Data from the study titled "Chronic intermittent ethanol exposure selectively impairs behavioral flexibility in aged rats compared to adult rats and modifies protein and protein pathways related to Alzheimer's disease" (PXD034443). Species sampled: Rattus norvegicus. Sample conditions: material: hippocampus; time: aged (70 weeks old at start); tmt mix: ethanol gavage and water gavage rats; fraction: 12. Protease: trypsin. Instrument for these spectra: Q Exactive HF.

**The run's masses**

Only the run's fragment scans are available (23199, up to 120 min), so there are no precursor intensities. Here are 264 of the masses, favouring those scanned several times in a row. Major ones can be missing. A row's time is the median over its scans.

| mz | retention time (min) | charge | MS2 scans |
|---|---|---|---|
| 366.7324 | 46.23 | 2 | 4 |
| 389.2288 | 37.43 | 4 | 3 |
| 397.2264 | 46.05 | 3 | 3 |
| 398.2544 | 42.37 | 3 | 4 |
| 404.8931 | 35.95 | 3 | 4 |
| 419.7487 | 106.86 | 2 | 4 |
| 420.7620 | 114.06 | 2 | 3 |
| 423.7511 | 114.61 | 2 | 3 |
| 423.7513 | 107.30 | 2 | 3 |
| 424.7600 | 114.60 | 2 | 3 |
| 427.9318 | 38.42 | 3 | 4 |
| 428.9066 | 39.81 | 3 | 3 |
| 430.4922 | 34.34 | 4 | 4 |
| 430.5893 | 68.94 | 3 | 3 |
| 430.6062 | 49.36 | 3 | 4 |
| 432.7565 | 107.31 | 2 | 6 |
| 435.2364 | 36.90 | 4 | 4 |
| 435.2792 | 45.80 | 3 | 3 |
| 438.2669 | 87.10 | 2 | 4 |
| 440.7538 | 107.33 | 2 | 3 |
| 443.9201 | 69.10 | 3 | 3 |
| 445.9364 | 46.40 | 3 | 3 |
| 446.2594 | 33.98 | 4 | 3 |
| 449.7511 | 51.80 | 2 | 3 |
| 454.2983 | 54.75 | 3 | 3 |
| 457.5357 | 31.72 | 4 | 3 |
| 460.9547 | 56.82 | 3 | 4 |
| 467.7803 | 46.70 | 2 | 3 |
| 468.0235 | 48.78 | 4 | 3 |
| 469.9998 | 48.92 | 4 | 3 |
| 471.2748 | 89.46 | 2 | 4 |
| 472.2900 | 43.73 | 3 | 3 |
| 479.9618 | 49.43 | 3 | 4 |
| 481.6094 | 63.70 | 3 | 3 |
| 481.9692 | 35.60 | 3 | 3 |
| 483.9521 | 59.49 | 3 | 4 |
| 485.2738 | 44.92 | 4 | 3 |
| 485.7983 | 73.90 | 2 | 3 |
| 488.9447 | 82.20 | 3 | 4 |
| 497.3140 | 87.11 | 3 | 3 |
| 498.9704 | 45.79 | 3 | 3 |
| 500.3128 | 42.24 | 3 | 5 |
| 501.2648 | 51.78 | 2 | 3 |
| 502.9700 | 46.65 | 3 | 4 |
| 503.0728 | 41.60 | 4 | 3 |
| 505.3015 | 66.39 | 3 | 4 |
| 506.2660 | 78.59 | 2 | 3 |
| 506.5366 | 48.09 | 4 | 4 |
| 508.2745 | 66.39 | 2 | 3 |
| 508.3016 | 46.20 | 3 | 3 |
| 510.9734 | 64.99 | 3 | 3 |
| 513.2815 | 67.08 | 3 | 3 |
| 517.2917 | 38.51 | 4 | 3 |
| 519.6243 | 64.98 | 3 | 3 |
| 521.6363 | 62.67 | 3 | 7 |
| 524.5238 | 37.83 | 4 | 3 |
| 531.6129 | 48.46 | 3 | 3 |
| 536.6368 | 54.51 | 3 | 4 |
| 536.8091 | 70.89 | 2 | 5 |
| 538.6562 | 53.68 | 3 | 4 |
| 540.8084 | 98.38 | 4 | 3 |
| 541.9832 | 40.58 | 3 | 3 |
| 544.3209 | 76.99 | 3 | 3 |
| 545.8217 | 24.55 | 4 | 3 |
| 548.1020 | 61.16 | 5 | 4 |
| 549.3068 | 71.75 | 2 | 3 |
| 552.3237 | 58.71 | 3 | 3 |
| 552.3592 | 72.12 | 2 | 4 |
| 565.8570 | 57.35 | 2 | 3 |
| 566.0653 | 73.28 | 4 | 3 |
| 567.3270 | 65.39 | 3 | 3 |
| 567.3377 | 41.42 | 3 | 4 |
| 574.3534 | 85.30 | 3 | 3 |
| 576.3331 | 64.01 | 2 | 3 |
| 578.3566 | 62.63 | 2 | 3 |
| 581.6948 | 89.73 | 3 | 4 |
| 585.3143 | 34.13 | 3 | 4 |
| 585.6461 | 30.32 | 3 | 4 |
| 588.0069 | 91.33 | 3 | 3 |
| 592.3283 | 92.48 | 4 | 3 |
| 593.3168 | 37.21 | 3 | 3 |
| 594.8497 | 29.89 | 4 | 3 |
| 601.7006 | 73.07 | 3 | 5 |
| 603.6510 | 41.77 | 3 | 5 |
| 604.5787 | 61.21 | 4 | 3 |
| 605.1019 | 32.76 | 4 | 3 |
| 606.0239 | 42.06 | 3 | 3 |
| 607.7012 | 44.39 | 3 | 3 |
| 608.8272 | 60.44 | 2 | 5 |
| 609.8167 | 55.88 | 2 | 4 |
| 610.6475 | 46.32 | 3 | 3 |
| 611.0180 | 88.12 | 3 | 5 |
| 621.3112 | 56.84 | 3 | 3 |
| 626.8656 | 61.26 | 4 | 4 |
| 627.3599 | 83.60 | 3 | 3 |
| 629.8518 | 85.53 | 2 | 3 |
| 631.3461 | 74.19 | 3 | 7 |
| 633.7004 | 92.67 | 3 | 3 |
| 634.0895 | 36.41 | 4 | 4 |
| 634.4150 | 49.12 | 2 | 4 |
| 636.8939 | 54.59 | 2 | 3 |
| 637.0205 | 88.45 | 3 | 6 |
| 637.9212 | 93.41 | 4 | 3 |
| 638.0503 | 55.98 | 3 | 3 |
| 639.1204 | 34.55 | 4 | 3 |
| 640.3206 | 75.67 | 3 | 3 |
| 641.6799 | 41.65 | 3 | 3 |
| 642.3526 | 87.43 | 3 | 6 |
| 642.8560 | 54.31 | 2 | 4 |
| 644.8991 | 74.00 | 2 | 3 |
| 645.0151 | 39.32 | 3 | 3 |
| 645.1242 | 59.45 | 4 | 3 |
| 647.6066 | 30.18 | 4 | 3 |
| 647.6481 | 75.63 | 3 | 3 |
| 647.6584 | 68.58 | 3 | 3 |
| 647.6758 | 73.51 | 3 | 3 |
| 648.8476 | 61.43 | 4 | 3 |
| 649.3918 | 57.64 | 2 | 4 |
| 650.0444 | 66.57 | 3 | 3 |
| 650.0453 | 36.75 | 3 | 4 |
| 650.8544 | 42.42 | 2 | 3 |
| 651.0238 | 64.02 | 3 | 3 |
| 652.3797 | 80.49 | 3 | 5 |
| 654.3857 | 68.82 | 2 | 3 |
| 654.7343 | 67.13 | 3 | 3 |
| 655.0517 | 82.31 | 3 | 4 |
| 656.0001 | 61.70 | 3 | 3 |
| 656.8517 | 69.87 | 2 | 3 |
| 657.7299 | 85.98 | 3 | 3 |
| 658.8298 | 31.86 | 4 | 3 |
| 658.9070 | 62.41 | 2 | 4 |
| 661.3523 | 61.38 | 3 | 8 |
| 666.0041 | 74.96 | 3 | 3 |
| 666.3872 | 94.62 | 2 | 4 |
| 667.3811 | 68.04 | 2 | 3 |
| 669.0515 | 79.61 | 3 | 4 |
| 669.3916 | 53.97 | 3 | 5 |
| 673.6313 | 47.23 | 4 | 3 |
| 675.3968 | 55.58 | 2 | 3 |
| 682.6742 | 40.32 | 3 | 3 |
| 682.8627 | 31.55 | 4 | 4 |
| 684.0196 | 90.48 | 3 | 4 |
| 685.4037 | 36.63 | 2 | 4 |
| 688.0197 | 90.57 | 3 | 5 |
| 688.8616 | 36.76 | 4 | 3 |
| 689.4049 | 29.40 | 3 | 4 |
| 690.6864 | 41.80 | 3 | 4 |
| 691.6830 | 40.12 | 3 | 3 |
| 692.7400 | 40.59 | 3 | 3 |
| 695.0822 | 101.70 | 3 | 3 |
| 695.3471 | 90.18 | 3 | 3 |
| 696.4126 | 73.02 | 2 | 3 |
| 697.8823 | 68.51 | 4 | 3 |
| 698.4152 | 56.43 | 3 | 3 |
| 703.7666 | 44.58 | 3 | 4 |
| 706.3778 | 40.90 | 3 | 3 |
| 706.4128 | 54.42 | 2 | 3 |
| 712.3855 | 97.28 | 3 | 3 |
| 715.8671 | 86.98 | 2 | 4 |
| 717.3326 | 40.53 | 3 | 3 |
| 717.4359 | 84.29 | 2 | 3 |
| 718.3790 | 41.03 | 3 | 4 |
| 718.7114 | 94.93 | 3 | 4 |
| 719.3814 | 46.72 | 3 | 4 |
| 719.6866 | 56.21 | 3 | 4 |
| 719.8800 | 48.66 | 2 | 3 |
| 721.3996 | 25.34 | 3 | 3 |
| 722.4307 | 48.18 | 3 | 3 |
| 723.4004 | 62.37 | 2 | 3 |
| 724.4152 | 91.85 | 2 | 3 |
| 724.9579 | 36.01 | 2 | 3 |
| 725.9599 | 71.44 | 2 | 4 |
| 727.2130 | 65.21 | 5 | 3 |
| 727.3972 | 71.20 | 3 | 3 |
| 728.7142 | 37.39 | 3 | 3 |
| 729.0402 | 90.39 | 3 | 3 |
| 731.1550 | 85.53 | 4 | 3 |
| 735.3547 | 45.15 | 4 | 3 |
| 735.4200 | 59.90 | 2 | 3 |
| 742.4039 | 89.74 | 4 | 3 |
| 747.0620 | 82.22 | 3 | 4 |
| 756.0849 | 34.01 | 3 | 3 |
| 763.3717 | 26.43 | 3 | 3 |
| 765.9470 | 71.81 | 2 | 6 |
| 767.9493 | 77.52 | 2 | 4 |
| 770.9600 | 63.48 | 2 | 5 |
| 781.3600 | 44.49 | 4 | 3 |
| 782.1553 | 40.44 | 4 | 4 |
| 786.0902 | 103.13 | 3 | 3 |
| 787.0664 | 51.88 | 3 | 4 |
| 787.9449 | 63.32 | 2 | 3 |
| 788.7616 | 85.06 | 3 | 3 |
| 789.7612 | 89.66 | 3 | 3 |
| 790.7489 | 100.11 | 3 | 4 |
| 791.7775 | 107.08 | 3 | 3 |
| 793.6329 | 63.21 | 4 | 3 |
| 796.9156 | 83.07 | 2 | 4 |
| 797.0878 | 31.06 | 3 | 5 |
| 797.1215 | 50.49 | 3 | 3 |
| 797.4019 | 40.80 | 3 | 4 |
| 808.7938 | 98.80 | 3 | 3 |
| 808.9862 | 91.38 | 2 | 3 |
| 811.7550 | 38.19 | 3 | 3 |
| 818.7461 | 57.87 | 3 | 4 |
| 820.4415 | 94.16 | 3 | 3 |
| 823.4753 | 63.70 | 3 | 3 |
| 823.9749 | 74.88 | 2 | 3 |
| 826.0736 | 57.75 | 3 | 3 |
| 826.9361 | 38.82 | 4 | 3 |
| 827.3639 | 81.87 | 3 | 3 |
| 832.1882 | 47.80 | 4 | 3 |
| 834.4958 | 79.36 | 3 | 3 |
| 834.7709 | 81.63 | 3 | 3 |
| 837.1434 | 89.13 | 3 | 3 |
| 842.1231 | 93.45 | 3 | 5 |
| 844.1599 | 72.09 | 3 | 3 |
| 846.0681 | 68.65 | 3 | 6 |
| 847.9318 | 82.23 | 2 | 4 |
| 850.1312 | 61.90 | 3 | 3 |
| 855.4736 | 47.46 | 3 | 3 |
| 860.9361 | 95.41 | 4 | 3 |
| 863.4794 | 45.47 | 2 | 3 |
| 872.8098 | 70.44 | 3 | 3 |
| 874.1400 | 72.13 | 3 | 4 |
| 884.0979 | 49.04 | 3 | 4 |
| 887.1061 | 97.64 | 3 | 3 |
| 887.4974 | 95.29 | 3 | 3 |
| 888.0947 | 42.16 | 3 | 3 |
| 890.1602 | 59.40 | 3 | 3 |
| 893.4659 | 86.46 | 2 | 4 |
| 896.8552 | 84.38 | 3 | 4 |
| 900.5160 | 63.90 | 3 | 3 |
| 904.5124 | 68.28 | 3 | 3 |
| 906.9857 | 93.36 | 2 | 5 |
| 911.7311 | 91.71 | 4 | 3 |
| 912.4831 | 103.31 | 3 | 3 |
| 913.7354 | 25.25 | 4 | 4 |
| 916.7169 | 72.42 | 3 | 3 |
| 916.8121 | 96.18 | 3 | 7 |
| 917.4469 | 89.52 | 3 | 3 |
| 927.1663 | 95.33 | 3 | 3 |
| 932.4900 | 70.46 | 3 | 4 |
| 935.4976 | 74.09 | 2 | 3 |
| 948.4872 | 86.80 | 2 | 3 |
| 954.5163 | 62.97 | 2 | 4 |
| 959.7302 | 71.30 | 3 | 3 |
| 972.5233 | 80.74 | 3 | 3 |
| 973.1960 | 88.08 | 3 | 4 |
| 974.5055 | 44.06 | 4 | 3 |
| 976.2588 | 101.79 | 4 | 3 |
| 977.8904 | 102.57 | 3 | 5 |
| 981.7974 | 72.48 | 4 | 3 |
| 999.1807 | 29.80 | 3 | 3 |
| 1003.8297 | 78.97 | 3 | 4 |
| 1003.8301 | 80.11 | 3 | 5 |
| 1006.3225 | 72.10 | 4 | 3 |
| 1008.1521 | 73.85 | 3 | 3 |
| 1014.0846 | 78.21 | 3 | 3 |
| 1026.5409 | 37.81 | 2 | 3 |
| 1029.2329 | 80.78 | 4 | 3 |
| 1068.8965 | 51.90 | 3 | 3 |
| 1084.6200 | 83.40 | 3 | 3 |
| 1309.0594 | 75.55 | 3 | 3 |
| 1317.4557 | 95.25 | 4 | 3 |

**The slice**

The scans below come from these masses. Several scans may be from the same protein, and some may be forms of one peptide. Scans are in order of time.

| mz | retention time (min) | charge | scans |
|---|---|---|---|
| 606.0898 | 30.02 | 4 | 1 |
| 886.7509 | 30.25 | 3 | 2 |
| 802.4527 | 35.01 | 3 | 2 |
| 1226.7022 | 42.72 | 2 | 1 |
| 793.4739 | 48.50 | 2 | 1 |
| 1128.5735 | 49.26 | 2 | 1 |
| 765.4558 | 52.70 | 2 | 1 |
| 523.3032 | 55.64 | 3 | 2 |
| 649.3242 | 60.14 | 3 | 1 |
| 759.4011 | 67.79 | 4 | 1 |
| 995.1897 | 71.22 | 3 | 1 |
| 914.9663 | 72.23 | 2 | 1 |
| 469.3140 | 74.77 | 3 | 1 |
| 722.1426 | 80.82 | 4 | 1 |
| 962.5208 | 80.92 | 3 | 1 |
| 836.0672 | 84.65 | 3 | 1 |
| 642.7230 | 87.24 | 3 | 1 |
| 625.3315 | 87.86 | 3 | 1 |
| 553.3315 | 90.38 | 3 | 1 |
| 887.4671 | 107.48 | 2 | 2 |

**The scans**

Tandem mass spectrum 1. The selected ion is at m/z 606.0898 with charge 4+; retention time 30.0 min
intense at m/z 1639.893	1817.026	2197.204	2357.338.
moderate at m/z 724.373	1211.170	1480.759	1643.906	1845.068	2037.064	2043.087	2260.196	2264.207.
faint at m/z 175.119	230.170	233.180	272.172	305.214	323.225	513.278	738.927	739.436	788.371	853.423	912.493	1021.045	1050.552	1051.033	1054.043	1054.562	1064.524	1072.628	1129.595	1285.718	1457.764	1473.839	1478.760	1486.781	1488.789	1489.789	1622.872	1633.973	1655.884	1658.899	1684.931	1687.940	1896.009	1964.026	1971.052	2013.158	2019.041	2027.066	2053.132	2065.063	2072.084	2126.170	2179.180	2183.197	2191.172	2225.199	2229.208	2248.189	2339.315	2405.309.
First choice: [+304.2071]-YK[+304.2071]GDK[+304.2071]EPNPASM[+15.9949]R (90%)
Source protein: Ral GTPase-activating protein subunit beta (Ralgapb, P86410)
Annotation:
mz,ion
1211.170,prec 2+
1845.068,b8
724.373,y7-CH4SO
1633.973,b6
1072.628,b4
175.119,y1
1285.718,y9-CH4SO
513.278,y5-CH4SO
2013.158,b10
788.371,y7
305.214,intact tag
2229.208,b12-H2O
1457.764,y11-CH4SO

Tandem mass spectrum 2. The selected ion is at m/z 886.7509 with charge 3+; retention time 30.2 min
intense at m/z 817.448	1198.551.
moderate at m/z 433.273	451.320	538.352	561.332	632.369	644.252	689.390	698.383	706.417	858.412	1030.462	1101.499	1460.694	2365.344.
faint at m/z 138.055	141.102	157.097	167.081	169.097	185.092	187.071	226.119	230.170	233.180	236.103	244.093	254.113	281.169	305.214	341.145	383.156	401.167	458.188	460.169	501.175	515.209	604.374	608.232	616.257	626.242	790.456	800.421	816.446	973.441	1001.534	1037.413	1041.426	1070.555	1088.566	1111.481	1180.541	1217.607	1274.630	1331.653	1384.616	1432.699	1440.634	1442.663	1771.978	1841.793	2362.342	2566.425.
First choice: [+304.2071]-QQAGQPSSEGGEPAGDC[+57.0215]C[+57.0215]SK[+304.2071] (99%)
Source protein: Protein phosphatase 1, regulatory subunit 3G (Ppp1r3g, A0ABK0LMU7)
Annotation:
mz,ion
1198.551,y8
817.448,b5
1030.462,y6
858.412,y4
632.369,b3
538.352,y2
1460.694,b12
689.390,b4
698.383,y3
561.332,b2
451.320,y1
433.273,b1
1101.499,y7
341.145,GGEP internal
973.441,y5
1001.534,b7
1217.607,b9
141.102,PA-CO internal
1180.541,y8-H2O
1432.699,a12
169.097,PA internal
401.167,PSSE internal
1331.653,b11
1088.566,b8
226.119,QP internal
1841.793,y15
244.093,EGG internal
305.214,intact tag
185.092,PS internal
515.209,PSSEGG internal
1274.630,b10
157.097,PS-CO internal
800.421,b5-NH3
604.374,a3
501.175,PAGDC[+57.0215] internal
458.188,PSSEG internal
1070.555,b8-H2O
1384.616,y10
167.081,PS-H2O internal
187.071,EG internal

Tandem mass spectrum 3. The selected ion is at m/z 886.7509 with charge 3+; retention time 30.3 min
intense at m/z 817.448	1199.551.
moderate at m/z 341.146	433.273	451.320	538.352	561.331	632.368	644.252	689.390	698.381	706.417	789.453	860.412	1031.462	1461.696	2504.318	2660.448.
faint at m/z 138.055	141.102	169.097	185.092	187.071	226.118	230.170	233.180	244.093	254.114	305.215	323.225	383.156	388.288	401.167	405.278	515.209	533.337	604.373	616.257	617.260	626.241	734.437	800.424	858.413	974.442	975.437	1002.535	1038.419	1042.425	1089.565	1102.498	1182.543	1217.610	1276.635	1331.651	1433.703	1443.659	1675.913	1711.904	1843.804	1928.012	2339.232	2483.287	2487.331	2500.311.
Same precursor as scan 2 and at about the same time. Shared peaks include scan 2's b4, b5, b9, b11, y1, y2, y3 and y4.
First choice: [+304.2071]-QQAGQPSSEGGEPAGDC[+57.0215]C[+57.0215]SK[+304.2071] (99%)
Source protein: Protein phosphatase 1, regulatory subunit 3G (Ppp1r3g, A0ABK0LMU7)
Annotation:
mz,ion
817.448,b5
538.352,y2
632.368,b3
561.331,b2
789.453,a5
698.381,y3
689.390,b4
451.320,y1
433.273,b1
341.146,GGEP internal
858.413,y4
1217.610,b9
141.102,PA-CO internal
1443.659,b12-NH3
169.097,PA internal
401.167,PSSE internal
305.215,intact tag
1331.651,b11
604.373,a3
226.118,QP internal
244.093,EGG internal
185.092,PS internal
533.337,a2
405.278,a1
187.071,EG internal
515.209,PSSEGG internal
800.424,b5-NH3

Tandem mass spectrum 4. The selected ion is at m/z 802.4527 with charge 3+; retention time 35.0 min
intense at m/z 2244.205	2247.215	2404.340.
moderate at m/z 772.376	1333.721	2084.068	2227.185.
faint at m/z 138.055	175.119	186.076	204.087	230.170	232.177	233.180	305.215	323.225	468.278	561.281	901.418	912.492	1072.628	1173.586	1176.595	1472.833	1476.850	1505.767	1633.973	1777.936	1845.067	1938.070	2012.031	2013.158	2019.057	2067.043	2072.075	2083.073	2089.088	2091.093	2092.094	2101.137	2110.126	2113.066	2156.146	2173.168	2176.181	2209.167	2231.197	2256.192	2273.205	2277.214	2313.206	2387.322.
Relative to scan 1, this peptide measures about 15.99 Da lighter. The peaks in common include scan 1's b4, b6, b8, b10 and y1. Shifted by that mass: that scan's y7 to 772.376.
First choice: [+304.2071]-YK[+304.2071]GDK[+304.2071]EPNPASMR (99%)
Source protein: Ral GTPase-activating protein subunit beta (Ralgapb, P86410)
Annotation:
mz,ion
1333.721,y9
772.376,y7
1072.628,b4
1633.973,b6
175.119,y1
561.281,y5
1845.067,b8
1505.767,y11
1938.070,y12
305.215,intact tag
468.278,b1
901.418,y8
2013.158,b10

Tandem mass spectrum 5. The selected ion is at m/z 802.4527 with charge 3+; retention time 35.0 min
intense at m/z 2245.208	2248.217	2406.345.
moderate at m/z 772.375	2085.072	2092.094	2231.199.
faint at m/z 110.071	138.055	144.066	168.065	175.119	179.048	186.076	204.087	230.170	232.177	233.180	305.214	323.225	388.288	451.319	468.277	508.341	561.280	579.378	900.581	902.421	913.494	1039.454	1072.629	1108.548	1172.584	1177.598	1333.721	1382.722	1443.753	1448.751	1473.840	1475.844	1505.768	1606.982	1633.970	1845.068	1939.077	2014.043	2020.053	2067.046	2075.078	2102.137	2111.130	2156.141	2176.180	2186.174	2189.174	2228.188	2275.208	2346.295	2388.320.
Same precursor as scan 4 and at about the same time. Shared peaks include scan 4's b4, b6, b8, y1, y5, y7, y9 and y11.
First choice: [+304.2071]-YK[+304.2071]GDK[+304.2071]EPNPASMR (90%)
Source protein: Ral GTPase-activating protein subunit beta (Ralgapb, P86410)
Annotation:
mz,ion
772.375,y7
1072.629,b4
1333.721,y9
1845.068,b8
175.119,y1
1633.970,b6
561.280,y5
305.214,intact tag
1505.768,y11
1448.751,y10
468.277,b1
900.581,b2

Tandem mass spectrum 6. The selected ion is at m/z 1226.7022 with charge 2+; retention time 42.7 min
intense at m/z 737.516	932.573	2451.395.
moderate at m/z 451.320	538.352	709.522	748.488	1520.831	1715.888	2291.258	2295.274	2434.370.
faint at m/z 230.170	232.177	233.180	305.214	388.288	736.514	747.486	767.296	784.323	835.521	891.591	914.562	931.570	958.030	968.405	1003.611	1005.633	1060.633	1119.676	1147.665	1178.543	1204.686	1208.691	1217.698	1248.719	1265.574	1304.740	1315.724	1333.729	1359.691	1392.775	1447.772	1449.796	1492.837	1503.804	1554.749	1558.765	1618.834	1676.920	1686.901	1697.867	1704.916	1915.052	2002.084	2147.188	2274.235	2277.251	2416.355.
First choice: [+304.2071]-K[+304.2071]PGNNEGSGAPSPLSK[+304.2071] (99%)
Source protein: Clathrin coat assembly protein AP180 (Snap91, Q05140)
Annotation:
mz,ion
737.516,b1
932.573,y6
1715.888,y15
748.488,y4
1520.831,b10
538.352,y2
451.320,y1
709.522,a1
1204.686,y10
1704.916,b12
1217.698,prec-H2O 2+
1248.719,b6
1060.633,y8
305.214,intact tag
1697.867,y15-H2O
1005.633,b4
1492.837,a10
1003.611,y7
1449.796,b9
1147.665,y9
1392.775,b8
835.521,y5
1119.676,b5
1686.901,b12-H2O
1333.729,y11
1447.772,y12
1915.052,b14
914.562,y6-H2O
1676.920,a12
2002.084,b15
958.030,b14 2+
1503.804,b10-NH3
891.591,b3
1315.724,y11-H2O
1618.834,y14

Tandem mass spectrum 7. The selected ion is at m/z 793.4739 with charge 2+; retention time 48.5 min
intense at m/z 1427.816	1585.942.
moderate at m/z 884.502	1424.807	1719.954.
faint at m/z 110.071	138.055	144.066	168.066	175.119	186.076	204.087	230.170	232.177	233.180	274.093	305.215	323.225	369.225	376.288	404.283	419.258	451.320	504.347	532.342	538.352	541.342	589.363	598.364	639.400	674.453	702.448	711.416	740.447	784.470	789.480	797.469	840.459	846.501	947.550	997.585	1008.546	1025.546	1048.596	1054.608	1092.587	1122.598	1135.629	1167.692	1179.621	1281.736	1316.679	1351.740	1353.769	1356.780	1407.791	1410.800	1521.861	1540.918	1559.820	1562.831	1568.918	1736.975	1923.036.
First choice: [+304.2071]-NLGISGTTSK[+304.2071] (99%)
Source protein: Clathrin coat assembly protein AP180 (Snap91, Q05140)
Annotation:
mz,ion
1585.942,prec
884.502,y6
1054.608,y8
702.448,b4
419.258,b1
589.363,b3
451.320,y1
532.342,b2
797.469,y5
1167.692,y9
784.470,prec-H2O 2+
305.215,intact tag
789.480,b5
538.352,y2
639.400,y3
947.550,b7
674.453,a4
997.585,y7
1048.596,b8
1135.629,b9
504.347,a2
740.447,y4
846.501,b6

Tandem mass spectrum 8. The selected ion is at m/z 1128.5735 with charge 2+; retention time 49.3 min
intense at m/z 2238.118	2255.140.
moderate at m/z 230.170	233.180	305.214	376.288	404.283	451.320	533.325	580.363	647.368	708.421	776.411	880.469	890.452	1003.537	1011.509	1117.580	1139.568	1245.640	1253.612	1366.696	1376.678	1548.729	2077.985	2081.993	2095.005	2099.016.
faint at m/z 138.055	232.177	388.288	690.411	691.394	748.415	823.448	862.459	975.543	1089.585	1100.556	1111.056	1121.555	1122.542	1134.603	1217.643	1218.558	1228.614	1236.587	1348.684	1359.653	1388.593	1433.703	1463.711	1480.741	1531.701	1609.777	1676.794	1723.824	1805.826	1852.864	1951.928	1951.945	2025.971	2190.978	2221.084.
First choice: [+304.2071]-VENENLNQMGDQEK[+304.2071] (99%)
Source protein: Metabotropic glycine receptor (Gpr158, D4A6L0)
Annotation:
mz,ion
880.469,y5
890.452,b5
708.421,y3
404.283,b1
451.320,y1
1003.537,b6
1011.509,y6
1245.640,b8
1253.612,y8
776.411,b4
1117.580,b7
1548.729,b11
533.325,b2
305.214,intact tag
1376.678,b9
376.288,a1
580.363,y2
647.368,b3
1139.568,y7
1366.696,y9
1480.741,y10
823.448,y4
975.543,a6
691.394,y3-NH3
748.415,a4
1805.826,b13
1122.542,y7-NH3
1531.701,b11-NH3
862.459,y5-H2O
1852.864,y13
1228.614,b8-NH3
1723.824,y12
1217.643,a8
1359.653,b9-NH3
1121.555,y7-H2O
1676.794,b12
1609.777,y11
1433.703,b10
1100.556,b7-NH3
1089.585,a7
1463.711,y10-NH3
1236.587,y8-NH3
690.411,y3-H2O
1348.684,y9-H2O

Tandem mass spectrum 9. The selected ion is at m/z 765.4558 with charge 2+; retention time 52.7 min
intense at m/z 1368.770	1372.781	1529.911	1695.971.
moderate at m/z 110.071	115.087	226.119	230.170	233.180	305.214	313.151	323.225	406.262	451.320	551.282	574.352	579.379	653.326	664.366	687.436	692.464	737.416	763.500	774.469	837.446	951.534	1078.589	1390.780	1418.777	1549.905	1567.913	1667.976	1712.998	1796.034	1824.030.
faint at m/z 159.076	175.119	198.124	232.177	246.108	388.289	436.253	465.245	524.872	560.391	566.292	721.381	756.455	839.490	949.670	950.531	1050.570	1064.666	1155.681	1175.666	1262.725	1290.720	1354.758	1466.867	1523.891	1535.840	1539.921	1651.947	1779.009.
First choice: [+304.2071]-C[+57.0215]TSLALQK[+304.2071] isolated at M+1 (99%)
Source protein: Melanoma-associated antigen E1 (Magee1, A1A5P9)
Annotation:
mz,ion
451.320,y1
837.446,b5
305.214,intact tag
692.464,y3
1078.589,b7
763.500,y4
653.326,b3
951.534,b6 M+1
579.379,y2
465.245,b1
950.531,b6
1064.666,y7
566.292,b2

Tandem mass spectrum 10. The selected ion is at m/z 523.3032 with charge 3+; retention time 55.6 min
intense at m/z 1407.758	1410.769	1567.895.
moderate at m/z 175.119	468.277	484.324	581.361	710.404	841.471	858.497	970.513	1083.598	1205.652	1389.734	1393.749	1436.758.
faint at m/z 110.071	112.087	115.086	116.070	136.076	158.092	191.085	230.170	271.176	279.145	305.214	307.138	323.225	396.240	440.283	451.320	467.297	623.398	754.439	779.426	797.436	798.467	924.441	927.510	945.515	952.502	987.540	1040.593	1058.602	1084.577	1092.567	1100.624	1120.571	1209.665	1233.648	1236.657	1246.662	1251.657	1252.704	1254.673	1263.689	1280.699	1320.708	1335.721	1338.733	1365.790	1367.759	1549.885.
First choice: [+304.2071]-YLESMRPVLR (99%)
Source protein: Palmitoyl thioesterase CPT1C (Cpt1c, F1LN46)
Annotation:
mz,ion
1567.895,prec
175.119,y1
484.324,y4
858.497,y7
1083.598,y9-NH3
841.471,y7-NH3
970.513,y8-NH3
468.277,b1
581.361,b2
710.404,b3
1252.704,a8
1280.699,b8
1100.624,y9
623.398,y5-NH3
754.439,y6-NH3
136.076,immonium Y
1084.577,b6
112.087,immonium R-NH3
797.436,b4
440.283,a1
305.214,intact tag
158.092,y1-NH3
467.297,y4-NH3
271.176,y2-NH3
779.426,b4-H2O
987.540,y8

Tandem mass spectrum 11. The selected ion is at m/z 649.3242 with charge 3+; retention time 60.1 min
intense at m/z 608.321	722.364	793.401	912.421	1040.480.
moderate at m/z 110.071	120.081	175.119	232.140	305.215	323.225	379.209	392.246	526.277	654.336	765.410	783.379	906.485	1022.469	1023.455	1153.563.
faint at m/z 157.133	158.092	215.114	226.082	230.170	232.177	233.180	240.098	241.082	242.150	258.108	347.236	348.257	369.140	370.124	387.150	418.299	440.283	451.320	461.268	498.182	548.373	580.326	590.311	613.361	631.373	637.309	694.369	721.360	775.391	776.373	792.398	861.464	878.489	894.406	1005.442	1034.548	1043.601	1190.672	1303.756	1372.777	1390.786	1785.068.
First choice: [+304.2071]-SSENAIQEEQFFGR (99%)
Source protein: Phospholipase D1 (Pld1, P70496)
Annotation:
mz,ion
793.401,b5
722.364,b4
1040.480,y8
912.421,y7
608.321,b3
783.379,y6
1023.455,y8-NH3
1022.469,y8-H2O
654.336,y5
765.410,a5
906.485,b6
526.277,y4
305.215,intact tag
120.081,immonium F
232.140,y2
175.119,y1
379.209,y3
392.246,b1
1153.563,y9
258.108,QE internal
894.406,y7-H2O
461.268,b2-H2O
694.369,a4
158.092,y1-NH3
369.140,QEE-H2O internal
387.150,QEE internal
580.326,a3
1034.548,b7
637.309,y5-NH3
240.098,QE-H2O internal
590.311,b3-H2O
878.489,a6
776.373,b5-NH3
775.391,b5-H2O
242.150,IQ internal
215.114,y2-NH3

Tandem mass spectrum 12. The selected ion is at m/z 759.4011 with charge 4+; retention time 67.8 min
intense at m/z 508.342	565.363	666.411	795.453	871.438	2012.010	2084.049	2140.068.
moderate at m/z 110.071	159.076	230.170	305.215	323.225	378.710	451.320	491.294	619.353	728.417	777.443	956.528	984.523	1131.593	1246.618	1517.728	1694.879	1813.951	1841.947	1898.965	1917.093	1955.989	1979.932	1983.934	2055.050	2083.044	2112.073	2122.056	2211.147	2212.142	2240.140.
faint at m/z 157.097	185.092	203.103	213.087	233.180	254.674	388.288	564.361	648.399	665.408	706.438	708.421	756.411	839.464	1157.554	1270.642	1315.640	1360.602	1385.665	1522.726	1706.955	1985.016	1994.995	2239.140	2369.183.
First choice: unidentified

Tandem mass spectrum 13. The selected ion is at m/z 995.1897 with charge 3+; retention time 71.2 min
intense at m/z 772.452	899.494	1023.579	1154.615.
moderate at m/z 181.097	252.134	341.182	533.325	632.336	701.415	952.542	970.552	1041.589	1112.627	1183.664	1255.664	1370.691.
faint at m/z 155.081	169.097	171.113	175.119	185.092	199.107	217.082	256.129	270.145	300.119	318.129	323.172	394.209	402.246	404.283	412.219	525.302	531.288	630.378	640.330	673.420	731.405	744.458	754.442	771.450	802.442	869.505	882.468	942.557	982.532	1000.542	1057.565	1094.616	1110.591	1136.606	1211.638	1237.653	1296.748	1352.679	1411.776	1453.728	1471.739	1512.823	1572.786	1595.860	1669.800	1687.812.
First choice: [+304.2071]-VEPAAPTAAALDTTDTPGTPAVTEQVR (99%)
Source protein: Spectrin, beta, non-erythrocytic 4 (Sptbn4, A0A0G2K677)
Annotation:
mz,ion
772.452,b5
1154.615,y11
899.494,y8
1023.579,b8-H2O
1112.627,b9
701.415,b4
1041.589,b8
1183.664,b10
533.325,b2
1255.664,y12
970.552,b7
252.134,APT-H2O internal
1370.691,y13
632.336,y5
952.542,b7-H2O
341.182,AAPT internal
181.097,PT-H2O internal
404.283,b1
1057.565,y10
1471.739,y14
270.145,APT internal
412.219,PTAAA internal
217.082,DT internal
1296.748,b11
175.119,y1
744.458,a5
731.405,y6
1000.542,y9
1687.812,y16
256.129,TPG internal
402.246,y3
1572.786,y15
1411.776,b12
1352.679,y13-H2O
199.107,PT internal
1136.606,y11-H2O
1595.860,b14-H2O
155.081,PG internal
318.129,DTT internal
1669.800,y16-H2O
171.113,AV internal
300.119,DTT-H2O internal
1094.616,b9-H2O
1512.823,b13
531.288,y4
802.442,y7
982.532,y9-H2O
869.505,b6
1237.653,y12-H2O
882.468,y8-NH3
630.378,b3
673.420,a4
169.097,PA internal
1453.728,y14-H2O
525.302,PTAAAL internal
754.442,b5-H2O
942.557,a7

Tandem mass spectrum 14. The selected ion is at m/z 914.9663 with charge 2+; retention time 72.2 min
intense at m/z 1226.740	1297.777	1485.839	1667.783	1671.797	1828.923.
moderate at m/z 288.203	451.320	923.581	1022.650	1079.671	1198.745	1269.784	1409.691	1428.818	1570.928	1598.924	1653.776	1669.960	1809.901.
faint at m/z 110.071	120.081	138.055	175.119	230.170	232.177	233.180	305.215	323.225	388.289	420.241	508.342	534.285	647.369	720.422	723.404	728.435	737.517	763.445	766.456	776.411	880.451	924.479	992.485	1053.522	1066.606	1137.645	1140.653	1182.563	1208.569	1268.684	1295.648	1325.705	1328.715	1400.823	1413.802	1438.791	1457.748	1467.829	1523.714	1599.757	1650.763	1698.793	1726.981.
First choice: [+304.2071]-DNLEESFSVSELR (90%)
Source protein: Endoribonuclease LACTB2 (Lactb2, Q561R9)
Annotation:
mz,ion
1828.923,prec
1409.691,y12
288.203,y2
924.479,y8
175.119,y1
1053.522,y9
420.241,b1
305.215,intact tag
776.411,b4
1182.563,y10
120.081,immonium F
1295.648,y11
647.369,b3
534.285,b2
1208.569,b8-H2O
992.485,b6
1523.714,b11-H2O

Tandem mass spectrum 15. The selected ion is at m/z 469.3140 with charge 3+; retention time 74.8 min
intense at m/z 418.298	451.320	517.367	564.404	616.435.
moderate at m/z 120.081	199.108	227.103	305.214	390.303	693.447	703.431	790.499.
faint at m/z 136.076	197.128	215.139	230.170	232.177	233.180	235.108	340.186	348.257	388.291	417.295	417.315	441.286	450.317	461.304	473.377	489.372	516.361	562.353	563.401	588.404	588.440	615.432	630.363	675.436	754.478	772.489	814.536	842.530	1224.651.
First choice: [+304.2071]-IVVPEIK[+304.2071] (99%)
Source protein: Calcium/calmodulin-dependent protein kinase kinase 2 (Camkk2, O88831)
Annotation:
mz,ion
517.367,b2
418.298,b1
451.320,y1
616.435,b3
564.404,y2
227.103,PE internal
199.108,PE-CO internal
693.447,y3
790.499,y4
390.303,a1
305.214,intact tag
675.436,y3-H2O
489.372,a2
588.440,a3
842.530,b5
772.489,y4-H2O
197.128,VP internal
814.536,a5
340.186,PEI internal

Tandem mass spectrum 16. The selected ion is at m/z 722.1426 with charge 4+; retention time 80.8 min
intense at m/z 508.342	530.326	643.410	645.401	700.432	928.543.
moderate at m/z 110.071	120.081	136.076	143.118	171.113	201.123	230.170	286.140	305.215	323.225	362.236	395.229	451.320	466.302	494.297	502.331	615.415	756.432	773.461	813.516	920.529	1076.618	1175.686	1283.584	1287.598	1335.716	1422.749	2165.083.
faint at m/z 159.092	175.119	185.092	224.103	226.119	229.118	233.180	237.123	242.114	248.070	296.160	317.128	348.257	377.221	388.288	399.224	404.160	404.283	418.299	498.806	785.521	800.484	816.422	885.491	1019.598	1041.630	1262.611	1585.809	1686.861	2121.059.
First choice: [+304.2071]-GPAIGIDLGTTYSC[+57.0215]VGVFQHGK[+304.2071] (99%)
Source protein: Heat shock-related 70 kDa protein 2 (Hspa2, P14659)
Annotation:
mz,ion
700.432,b5
530.326,b3
643.410,b4
928.543,b7
645.401,y3
508.342,y2
1076.618,y7
920.529,y5
110.071,immonium H
451.320,y1
143.118,IG-CO internal
362.236,b1
120.081,immonium F
136.076,immonium Y
286.140,GID internal
502.331,a3
615.415,a4
1422.749,y10
813.516,b6
305.215,intact tag
756.432,y4-NH3
171.113,IG internal
1175.686,y8
201.123,ID-CO internal
1335.716,y9
773.461,y4
229.118,ID internal
399.224,IGID internal
1585.809,y11
1019.598,y6
1041.630,b8
248.070,SC[+57.0215] internal
1686.861,y12
317.128,C[+57.0215]VG internal
404.160,SC[+57.0215]VG internal
785.521,a6

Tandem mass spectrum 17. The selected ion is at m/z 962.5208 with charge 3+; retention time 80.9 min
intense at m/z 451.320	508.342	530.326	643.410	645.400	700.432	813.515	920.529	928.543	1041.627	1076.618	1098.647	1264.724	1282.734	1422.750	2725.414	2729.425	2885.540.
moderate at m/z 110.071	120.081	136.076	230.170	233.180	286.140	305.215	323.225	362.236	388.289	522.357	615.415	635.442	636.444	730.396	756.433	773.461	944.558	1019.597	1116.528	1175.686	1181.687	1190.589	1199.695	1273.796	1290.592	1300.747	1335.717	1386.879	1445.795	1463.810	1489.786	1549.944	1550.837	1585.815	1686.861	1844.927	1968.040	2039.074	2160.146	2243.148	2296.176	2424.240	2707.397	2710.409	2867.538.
The same neutral mass as scan 16, in a different charge state and at about the same time. Shared peaks include that scan's y5, y6, y7, y8, y9, y10, y11 and y12.
First choice: [+304.2071]-GPAIGIDLGTTYSC[+57.0215]VGVFQHGK[+304.2071] (99%)
Source protein: Heat shock-related 70 kDa protein 2 (Hspa2, P14659)
Annotation:
mz,ion
645.400,y3
928.543,b7
1076.618,y7
508.342,y2
920.529,y5
643.410,b4
2885.540,prec
451.320,y1
813.515,b6
1041.627,b8
1282.734,b11-H2O
700.432,b5
530.326,b3
1098.647,b9
1422.750,y10
1199.695,b10
1445.795,b12-H2O
756.433,y4-NH3
1175.686,y8
1335.717,y9
1585.815,y11
362.236,b1
773.461,y4
110.071,immonium H
305.215,intact tag
1686.861,y12
1181.687,b10-H2O
136.076,immonium Y
1019.597,y6
1300.747,b11
1844.927,y14
120.081,immonium F
286.140,GID internal
1550.837,b13
615.415,a4
2243.148,y18
1463.810,b12

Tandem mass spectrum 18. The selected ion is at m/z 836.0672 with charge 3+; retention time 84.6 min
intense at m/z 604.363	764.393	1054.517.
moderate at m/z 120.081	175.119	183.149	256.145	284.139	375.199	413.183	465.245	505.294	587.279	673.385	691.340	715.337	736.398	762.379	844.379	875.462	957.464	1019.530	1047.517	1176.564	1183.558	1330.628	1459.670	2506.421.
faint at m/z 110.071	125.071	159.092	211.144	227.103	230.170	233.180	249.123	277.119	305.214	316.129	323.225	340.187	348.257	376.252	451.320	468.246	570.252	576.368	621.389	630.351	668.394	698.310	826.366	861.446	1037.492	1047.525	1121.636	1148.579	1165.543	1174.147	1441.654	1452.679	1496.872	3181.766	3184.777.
First choice: [+304.2071]-AEVC[+57.0215]PWEFEPLEQPN[+0.9840]AER (98%)
Source protein: Metabotropic glycine receptor (Gpr158, D4A6L0)
Annotation:
mz,ion
764.393,b4
1054.517,y9
604.363,b3
120.081,immonium F
256.145,PW-CO internal
587.279,y5
1330.628,y11
505.294,b2
413.183,PWE internal
284.139,PW internal
736.398,a4
844.379,y7
715.337,y6
1176.564,b7
375.199,y3
1183.558,y10
1019.530,a6
183.149,PL-CO internal
957.464,y8
175.119,y1
1459.670,y12
1047.525,b6
376.252,b1
211.144,PL internal
305.214,intact tag
159.092,immonium W
340.187,EPL internal
570.252,y5-NH3
1037.492,y9-NH3
576.368,a3
468.246,PLEQ internal
277.119,EF internal
1452.679,b9
698.310,y6-NH3
1165.543,y10-H2O
348.257,a1
249.123,EF-CO internal
1148.579,a7
861.446,b5
1441.654,y12-H2O
316.129,WE internal
227.103,EP internal
826.366,y7-H2O

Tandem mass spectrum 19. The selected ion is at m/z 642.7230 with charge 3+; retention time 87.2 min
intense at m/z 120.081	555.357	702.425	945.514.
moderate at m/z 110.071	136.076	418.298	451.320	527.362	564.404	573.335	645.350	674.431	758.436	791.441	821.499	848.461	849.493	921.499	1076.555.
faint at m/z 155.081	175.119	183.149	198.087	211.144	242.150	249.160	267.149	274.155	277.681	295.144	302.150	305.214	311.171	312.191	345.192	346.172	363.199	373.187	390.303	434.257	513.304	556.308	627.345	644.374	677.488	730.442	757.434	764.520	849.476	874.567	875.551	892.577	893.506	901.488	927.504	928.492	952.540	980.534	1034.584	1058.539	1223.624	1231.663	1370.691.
First choice: [+304.2071]-EPNLYIQSILK[+304.2071] (99%)
Source protein: Ral GTPase-activating protein subunit beta (Ralgapb, P86410)
Annotation:
mz,ion
758.436,b4
921.499,b5
564.404,y2
136.076,immonium Y
645.350,b3
451.320,y1
434.257,b1
764.520,y4
1034.584,b6
677.488,y3
730.442,a4
305.214,intact tag
893.506,a5
892.577,y5
1231.663,b8-H2O
627.345,b3-H2O
875.551,y5-NH3
874.567,y5-H2O
513.304,b2-H2O

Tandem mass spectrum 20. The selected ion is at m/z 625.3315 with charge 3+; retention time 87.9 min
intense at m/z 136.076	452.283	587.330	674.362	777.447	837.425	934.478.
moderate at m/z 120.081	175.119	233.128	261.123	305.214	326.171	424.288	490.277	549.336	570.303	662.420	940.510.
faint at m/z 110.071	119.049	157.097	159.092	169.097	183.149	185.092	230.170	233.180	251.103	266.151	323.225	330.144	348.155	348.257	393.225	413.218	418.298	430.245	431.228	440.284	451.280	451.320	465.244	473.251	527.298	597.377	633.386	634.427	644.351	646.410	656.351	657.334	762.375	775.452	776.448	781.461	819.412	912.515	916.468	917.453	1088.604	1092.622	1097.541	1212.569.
First choice: [+304.2071]-FPIDYPYSPPAFR (99%)
Source protein: Cell division cycle 34, ubiqiutin conjugating enzyme (Cdc34, D4A453)
Annotation:
mz,ion
777.447,b4
136.076,immonium Y
452.283,b1
934.478,y8
674.362,y6
587.330,y5
837.425,y7
233.128,YP-CO internal
940.510,b5
120.081,immonium F
490.277,y4
424.288,a1
570.303,y5-NH3
261.123,YP internal
326.171,PID internal
305.214,intact tag
175.119,y1
662.420,b3
549.336,b2
348.155,PYS internal
912.515,a5
251.103,YS internal
1097.541,y9
1212.569,y10
656.351,y6-H2O
473.251,y4-NH3
819.412,y7-H2O
157.097,SP-CO internal
634.427,a3
185.092,SP internal
266.151,PPA internal
657.334,y6-NH3
169.097,PA internal
916.468,y8-H2O
413.218,PPAF internal
330.144,PYS-H2O internal
917.453,y8-NH3
393.225,y3

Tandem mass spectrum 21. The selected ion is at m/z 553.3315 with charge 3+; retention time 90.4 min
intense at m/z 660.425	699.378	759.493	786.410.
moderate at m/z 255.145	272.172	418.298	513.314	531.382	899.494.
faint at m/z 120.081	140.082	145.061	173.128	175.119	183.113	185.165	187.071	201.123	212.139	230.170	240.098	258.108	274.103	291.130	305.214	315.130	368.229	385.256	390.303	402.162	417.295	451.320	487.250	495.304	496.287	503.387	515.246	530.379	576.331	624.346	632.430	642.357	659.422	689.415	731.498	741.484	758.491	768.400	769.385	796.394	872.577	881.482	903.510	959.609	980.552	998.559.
First choice: [+304.2071]-LLEVLSGEQLPR (99%)
Source protein: Spectrin, beta, non-erythrocytic 4 (Sptbn4, A0A0G2K677)
Annotation:
mz,ion
660.425,b3
786.410,y7
759.493,b4
699.378,y6
899.494,y8
531.382,b2
418.298,b1
272.172,y2
513.314,y4
255.145,y2-NH3
642.357,y5
632.430,a3
731.498,a4
385.256,y3
175.119,y1
881.482,y8-H2O
872.577,b5
390.303,a1
768.400,y7-H2O
998.559,y9
402.162,SGEQ internal
305.214,intact tag
315.130,GEQ internal
201.123,LS internal
274.103,SGE internal
187.071,GE internal
145.061,SG internal
496.287,y4-NH3
173.128,LS-CO internal
769.385,y7-NH3
959.609,b6
368.229,y3-NH3
258.108,EQ internal
183.113,LS-H2O internal
741.484,b4-H2O
240.098,EQ-H2O internal
980.552,y9-H2O
495.304,y4-H2O
624.346,y5-H2O
503.387,a2

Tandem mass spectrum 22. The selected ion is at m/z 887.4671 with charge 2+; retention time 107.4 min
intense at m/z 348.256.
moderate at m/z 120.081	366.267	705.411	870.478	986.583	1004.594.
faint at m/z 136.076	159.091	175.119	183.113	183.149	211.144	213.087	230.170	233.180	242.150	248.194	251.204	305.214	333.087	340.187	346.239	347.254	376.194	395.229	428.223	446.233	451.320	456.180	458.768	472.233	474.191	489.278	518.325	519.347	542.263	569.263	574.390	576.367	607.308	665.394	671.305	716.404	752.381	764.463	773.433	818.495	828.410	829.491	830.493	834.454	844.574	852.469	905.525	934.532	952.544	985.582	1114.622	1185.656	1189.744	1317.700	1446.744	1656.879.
First choice: not identified
Some peaks fit a peptide that may have been co-isolated: [+304.2071]-TLGEISVPIEMAEGVLQVLSNR [z=3] - y1 175.119, y3 376.194, y4 489.278, b2 519.347, b3 576.367, b4 705.411, y6 716.404, b5 818.495, y7 829.491, b6 905.525, y9 985.582, b7 1004.594, y10 1114.622, y11 1185.656

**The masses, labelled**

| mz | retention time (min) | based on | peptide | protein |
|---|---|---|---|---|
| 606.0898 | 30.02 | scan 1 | [+304.2071]-YK[+304.2071]GDK[+304.2071]EPNPASM[+15.9949]R | Ralgapb |
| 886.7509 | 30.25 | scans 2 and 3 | [+304.2071]-QQAGQPSSEGGEPAGDC[+57.0215]C[+57.0215]SK[+304.2071] | Ppp1r3g |
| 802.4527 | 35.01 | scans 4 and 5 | [+304.2071]-YK[+304.2071]GDK[+304.2071]EPNPASMR | Ralgapb |
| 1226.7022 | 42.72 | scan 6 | [+304.2071]-K[+304.2071]PGNNEGSGAPSPLSK[+304.2071] | Snap91 |
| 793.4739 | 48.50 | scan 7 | [+304.2071]-NLGISGTTSK[+304.2071] | Snap91 |
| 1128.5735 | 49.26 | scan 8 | [+304.2071]-VENENLNQMGDQEK[+304.2071] | Gpr158 |
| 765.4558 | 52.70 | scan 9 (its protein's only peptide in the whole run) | [+304.2071]-C[+57.0215]TSLALQK[+304.2071] isolated at M+1 | Magee1 (rests on one peptide) |
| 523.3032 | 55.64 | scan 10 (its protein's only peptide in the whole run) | [+304.2071]-YLESMRPVLR | Cpt1c (rests on one peptide) |
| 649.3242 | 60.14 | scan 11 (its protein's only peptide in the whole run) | [+304.2071]-SSENAIQEEQFFGR | Pld1 (rests on one peptide) |
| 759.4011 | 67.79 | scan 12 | no label | - |
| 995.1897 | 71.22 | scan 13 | [+304.2071]-VEPAAPTAAALDTTDTPGTPAVTEQVR | Sptbn4 |
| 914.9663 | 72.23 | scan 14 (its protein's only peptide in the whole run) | [+304.2071]-DNLEESFSVSELR | Lactb2 (rests on one peptide) |
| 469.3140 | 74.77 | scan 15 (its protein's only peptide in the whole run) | [+304.2071]-IVVPEIK[+304.2071] | Camkk2 (rests on one peptide) |
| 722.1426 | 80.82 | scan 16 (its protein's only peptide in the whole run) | [+304.2071]-GPAIGIDLGTTYSC[+57.0215]VGVFQHGK[+304.2071] | Hspa2 (rests on one peptide) |
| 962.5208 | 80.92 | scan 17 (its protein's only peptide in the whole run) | [+304.2071]-GPAIGIDLGTTYSC[+57.0215]VGVFQHGK[+304.2071] | Hspa2 (rests on one peptide) |
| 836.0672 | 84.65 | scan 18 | [+304.2071]-AEVC[+57.0215]PWEFEPLEQPN[+0.9840]AER | Gpr158 |
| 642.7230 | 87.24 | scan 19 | [+304.2071]-EPNLYIQSILK[+304.2071] | Ralgapb |
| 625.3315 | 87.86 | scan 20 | [+304.2071]-FPIDYPYSPPAFR | Cdc34 |
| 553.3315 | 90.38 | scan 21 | [+304.2071]-LLEVLSGEQLPR | Sptbn4 |
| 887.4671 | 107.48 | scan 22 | no label | - |

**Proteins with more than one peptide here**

- Scans 1, 4, 5 and 19: 2 peptides of Ral GTPase-activating protein subunit beta (Ralgapb, P86410). These scans cover residues 111-121 and 871-883 of its 1484 residues.
- Scans 6 and 7: 2 peptides of Clathrin coat assembly protein AP180 (Snap91, Q05140). These scans cover residues 289-304 and 779-788 of its 915 residues.
- Scans 8 and 18: 2 peptides of Metabotropic glycine receptor (Gpr158, D4A6L0). These scans cover residues 1125-1138 and 1165-1182 of its 1202 residues.
- Scans 13 and 21: 2 peptides of Spectrin, beta, non-erythrocytic 4 (Sptbn4, A0A0G2K677). These scans cover residues 147-158 and 2246-2272 of its 2609 residues.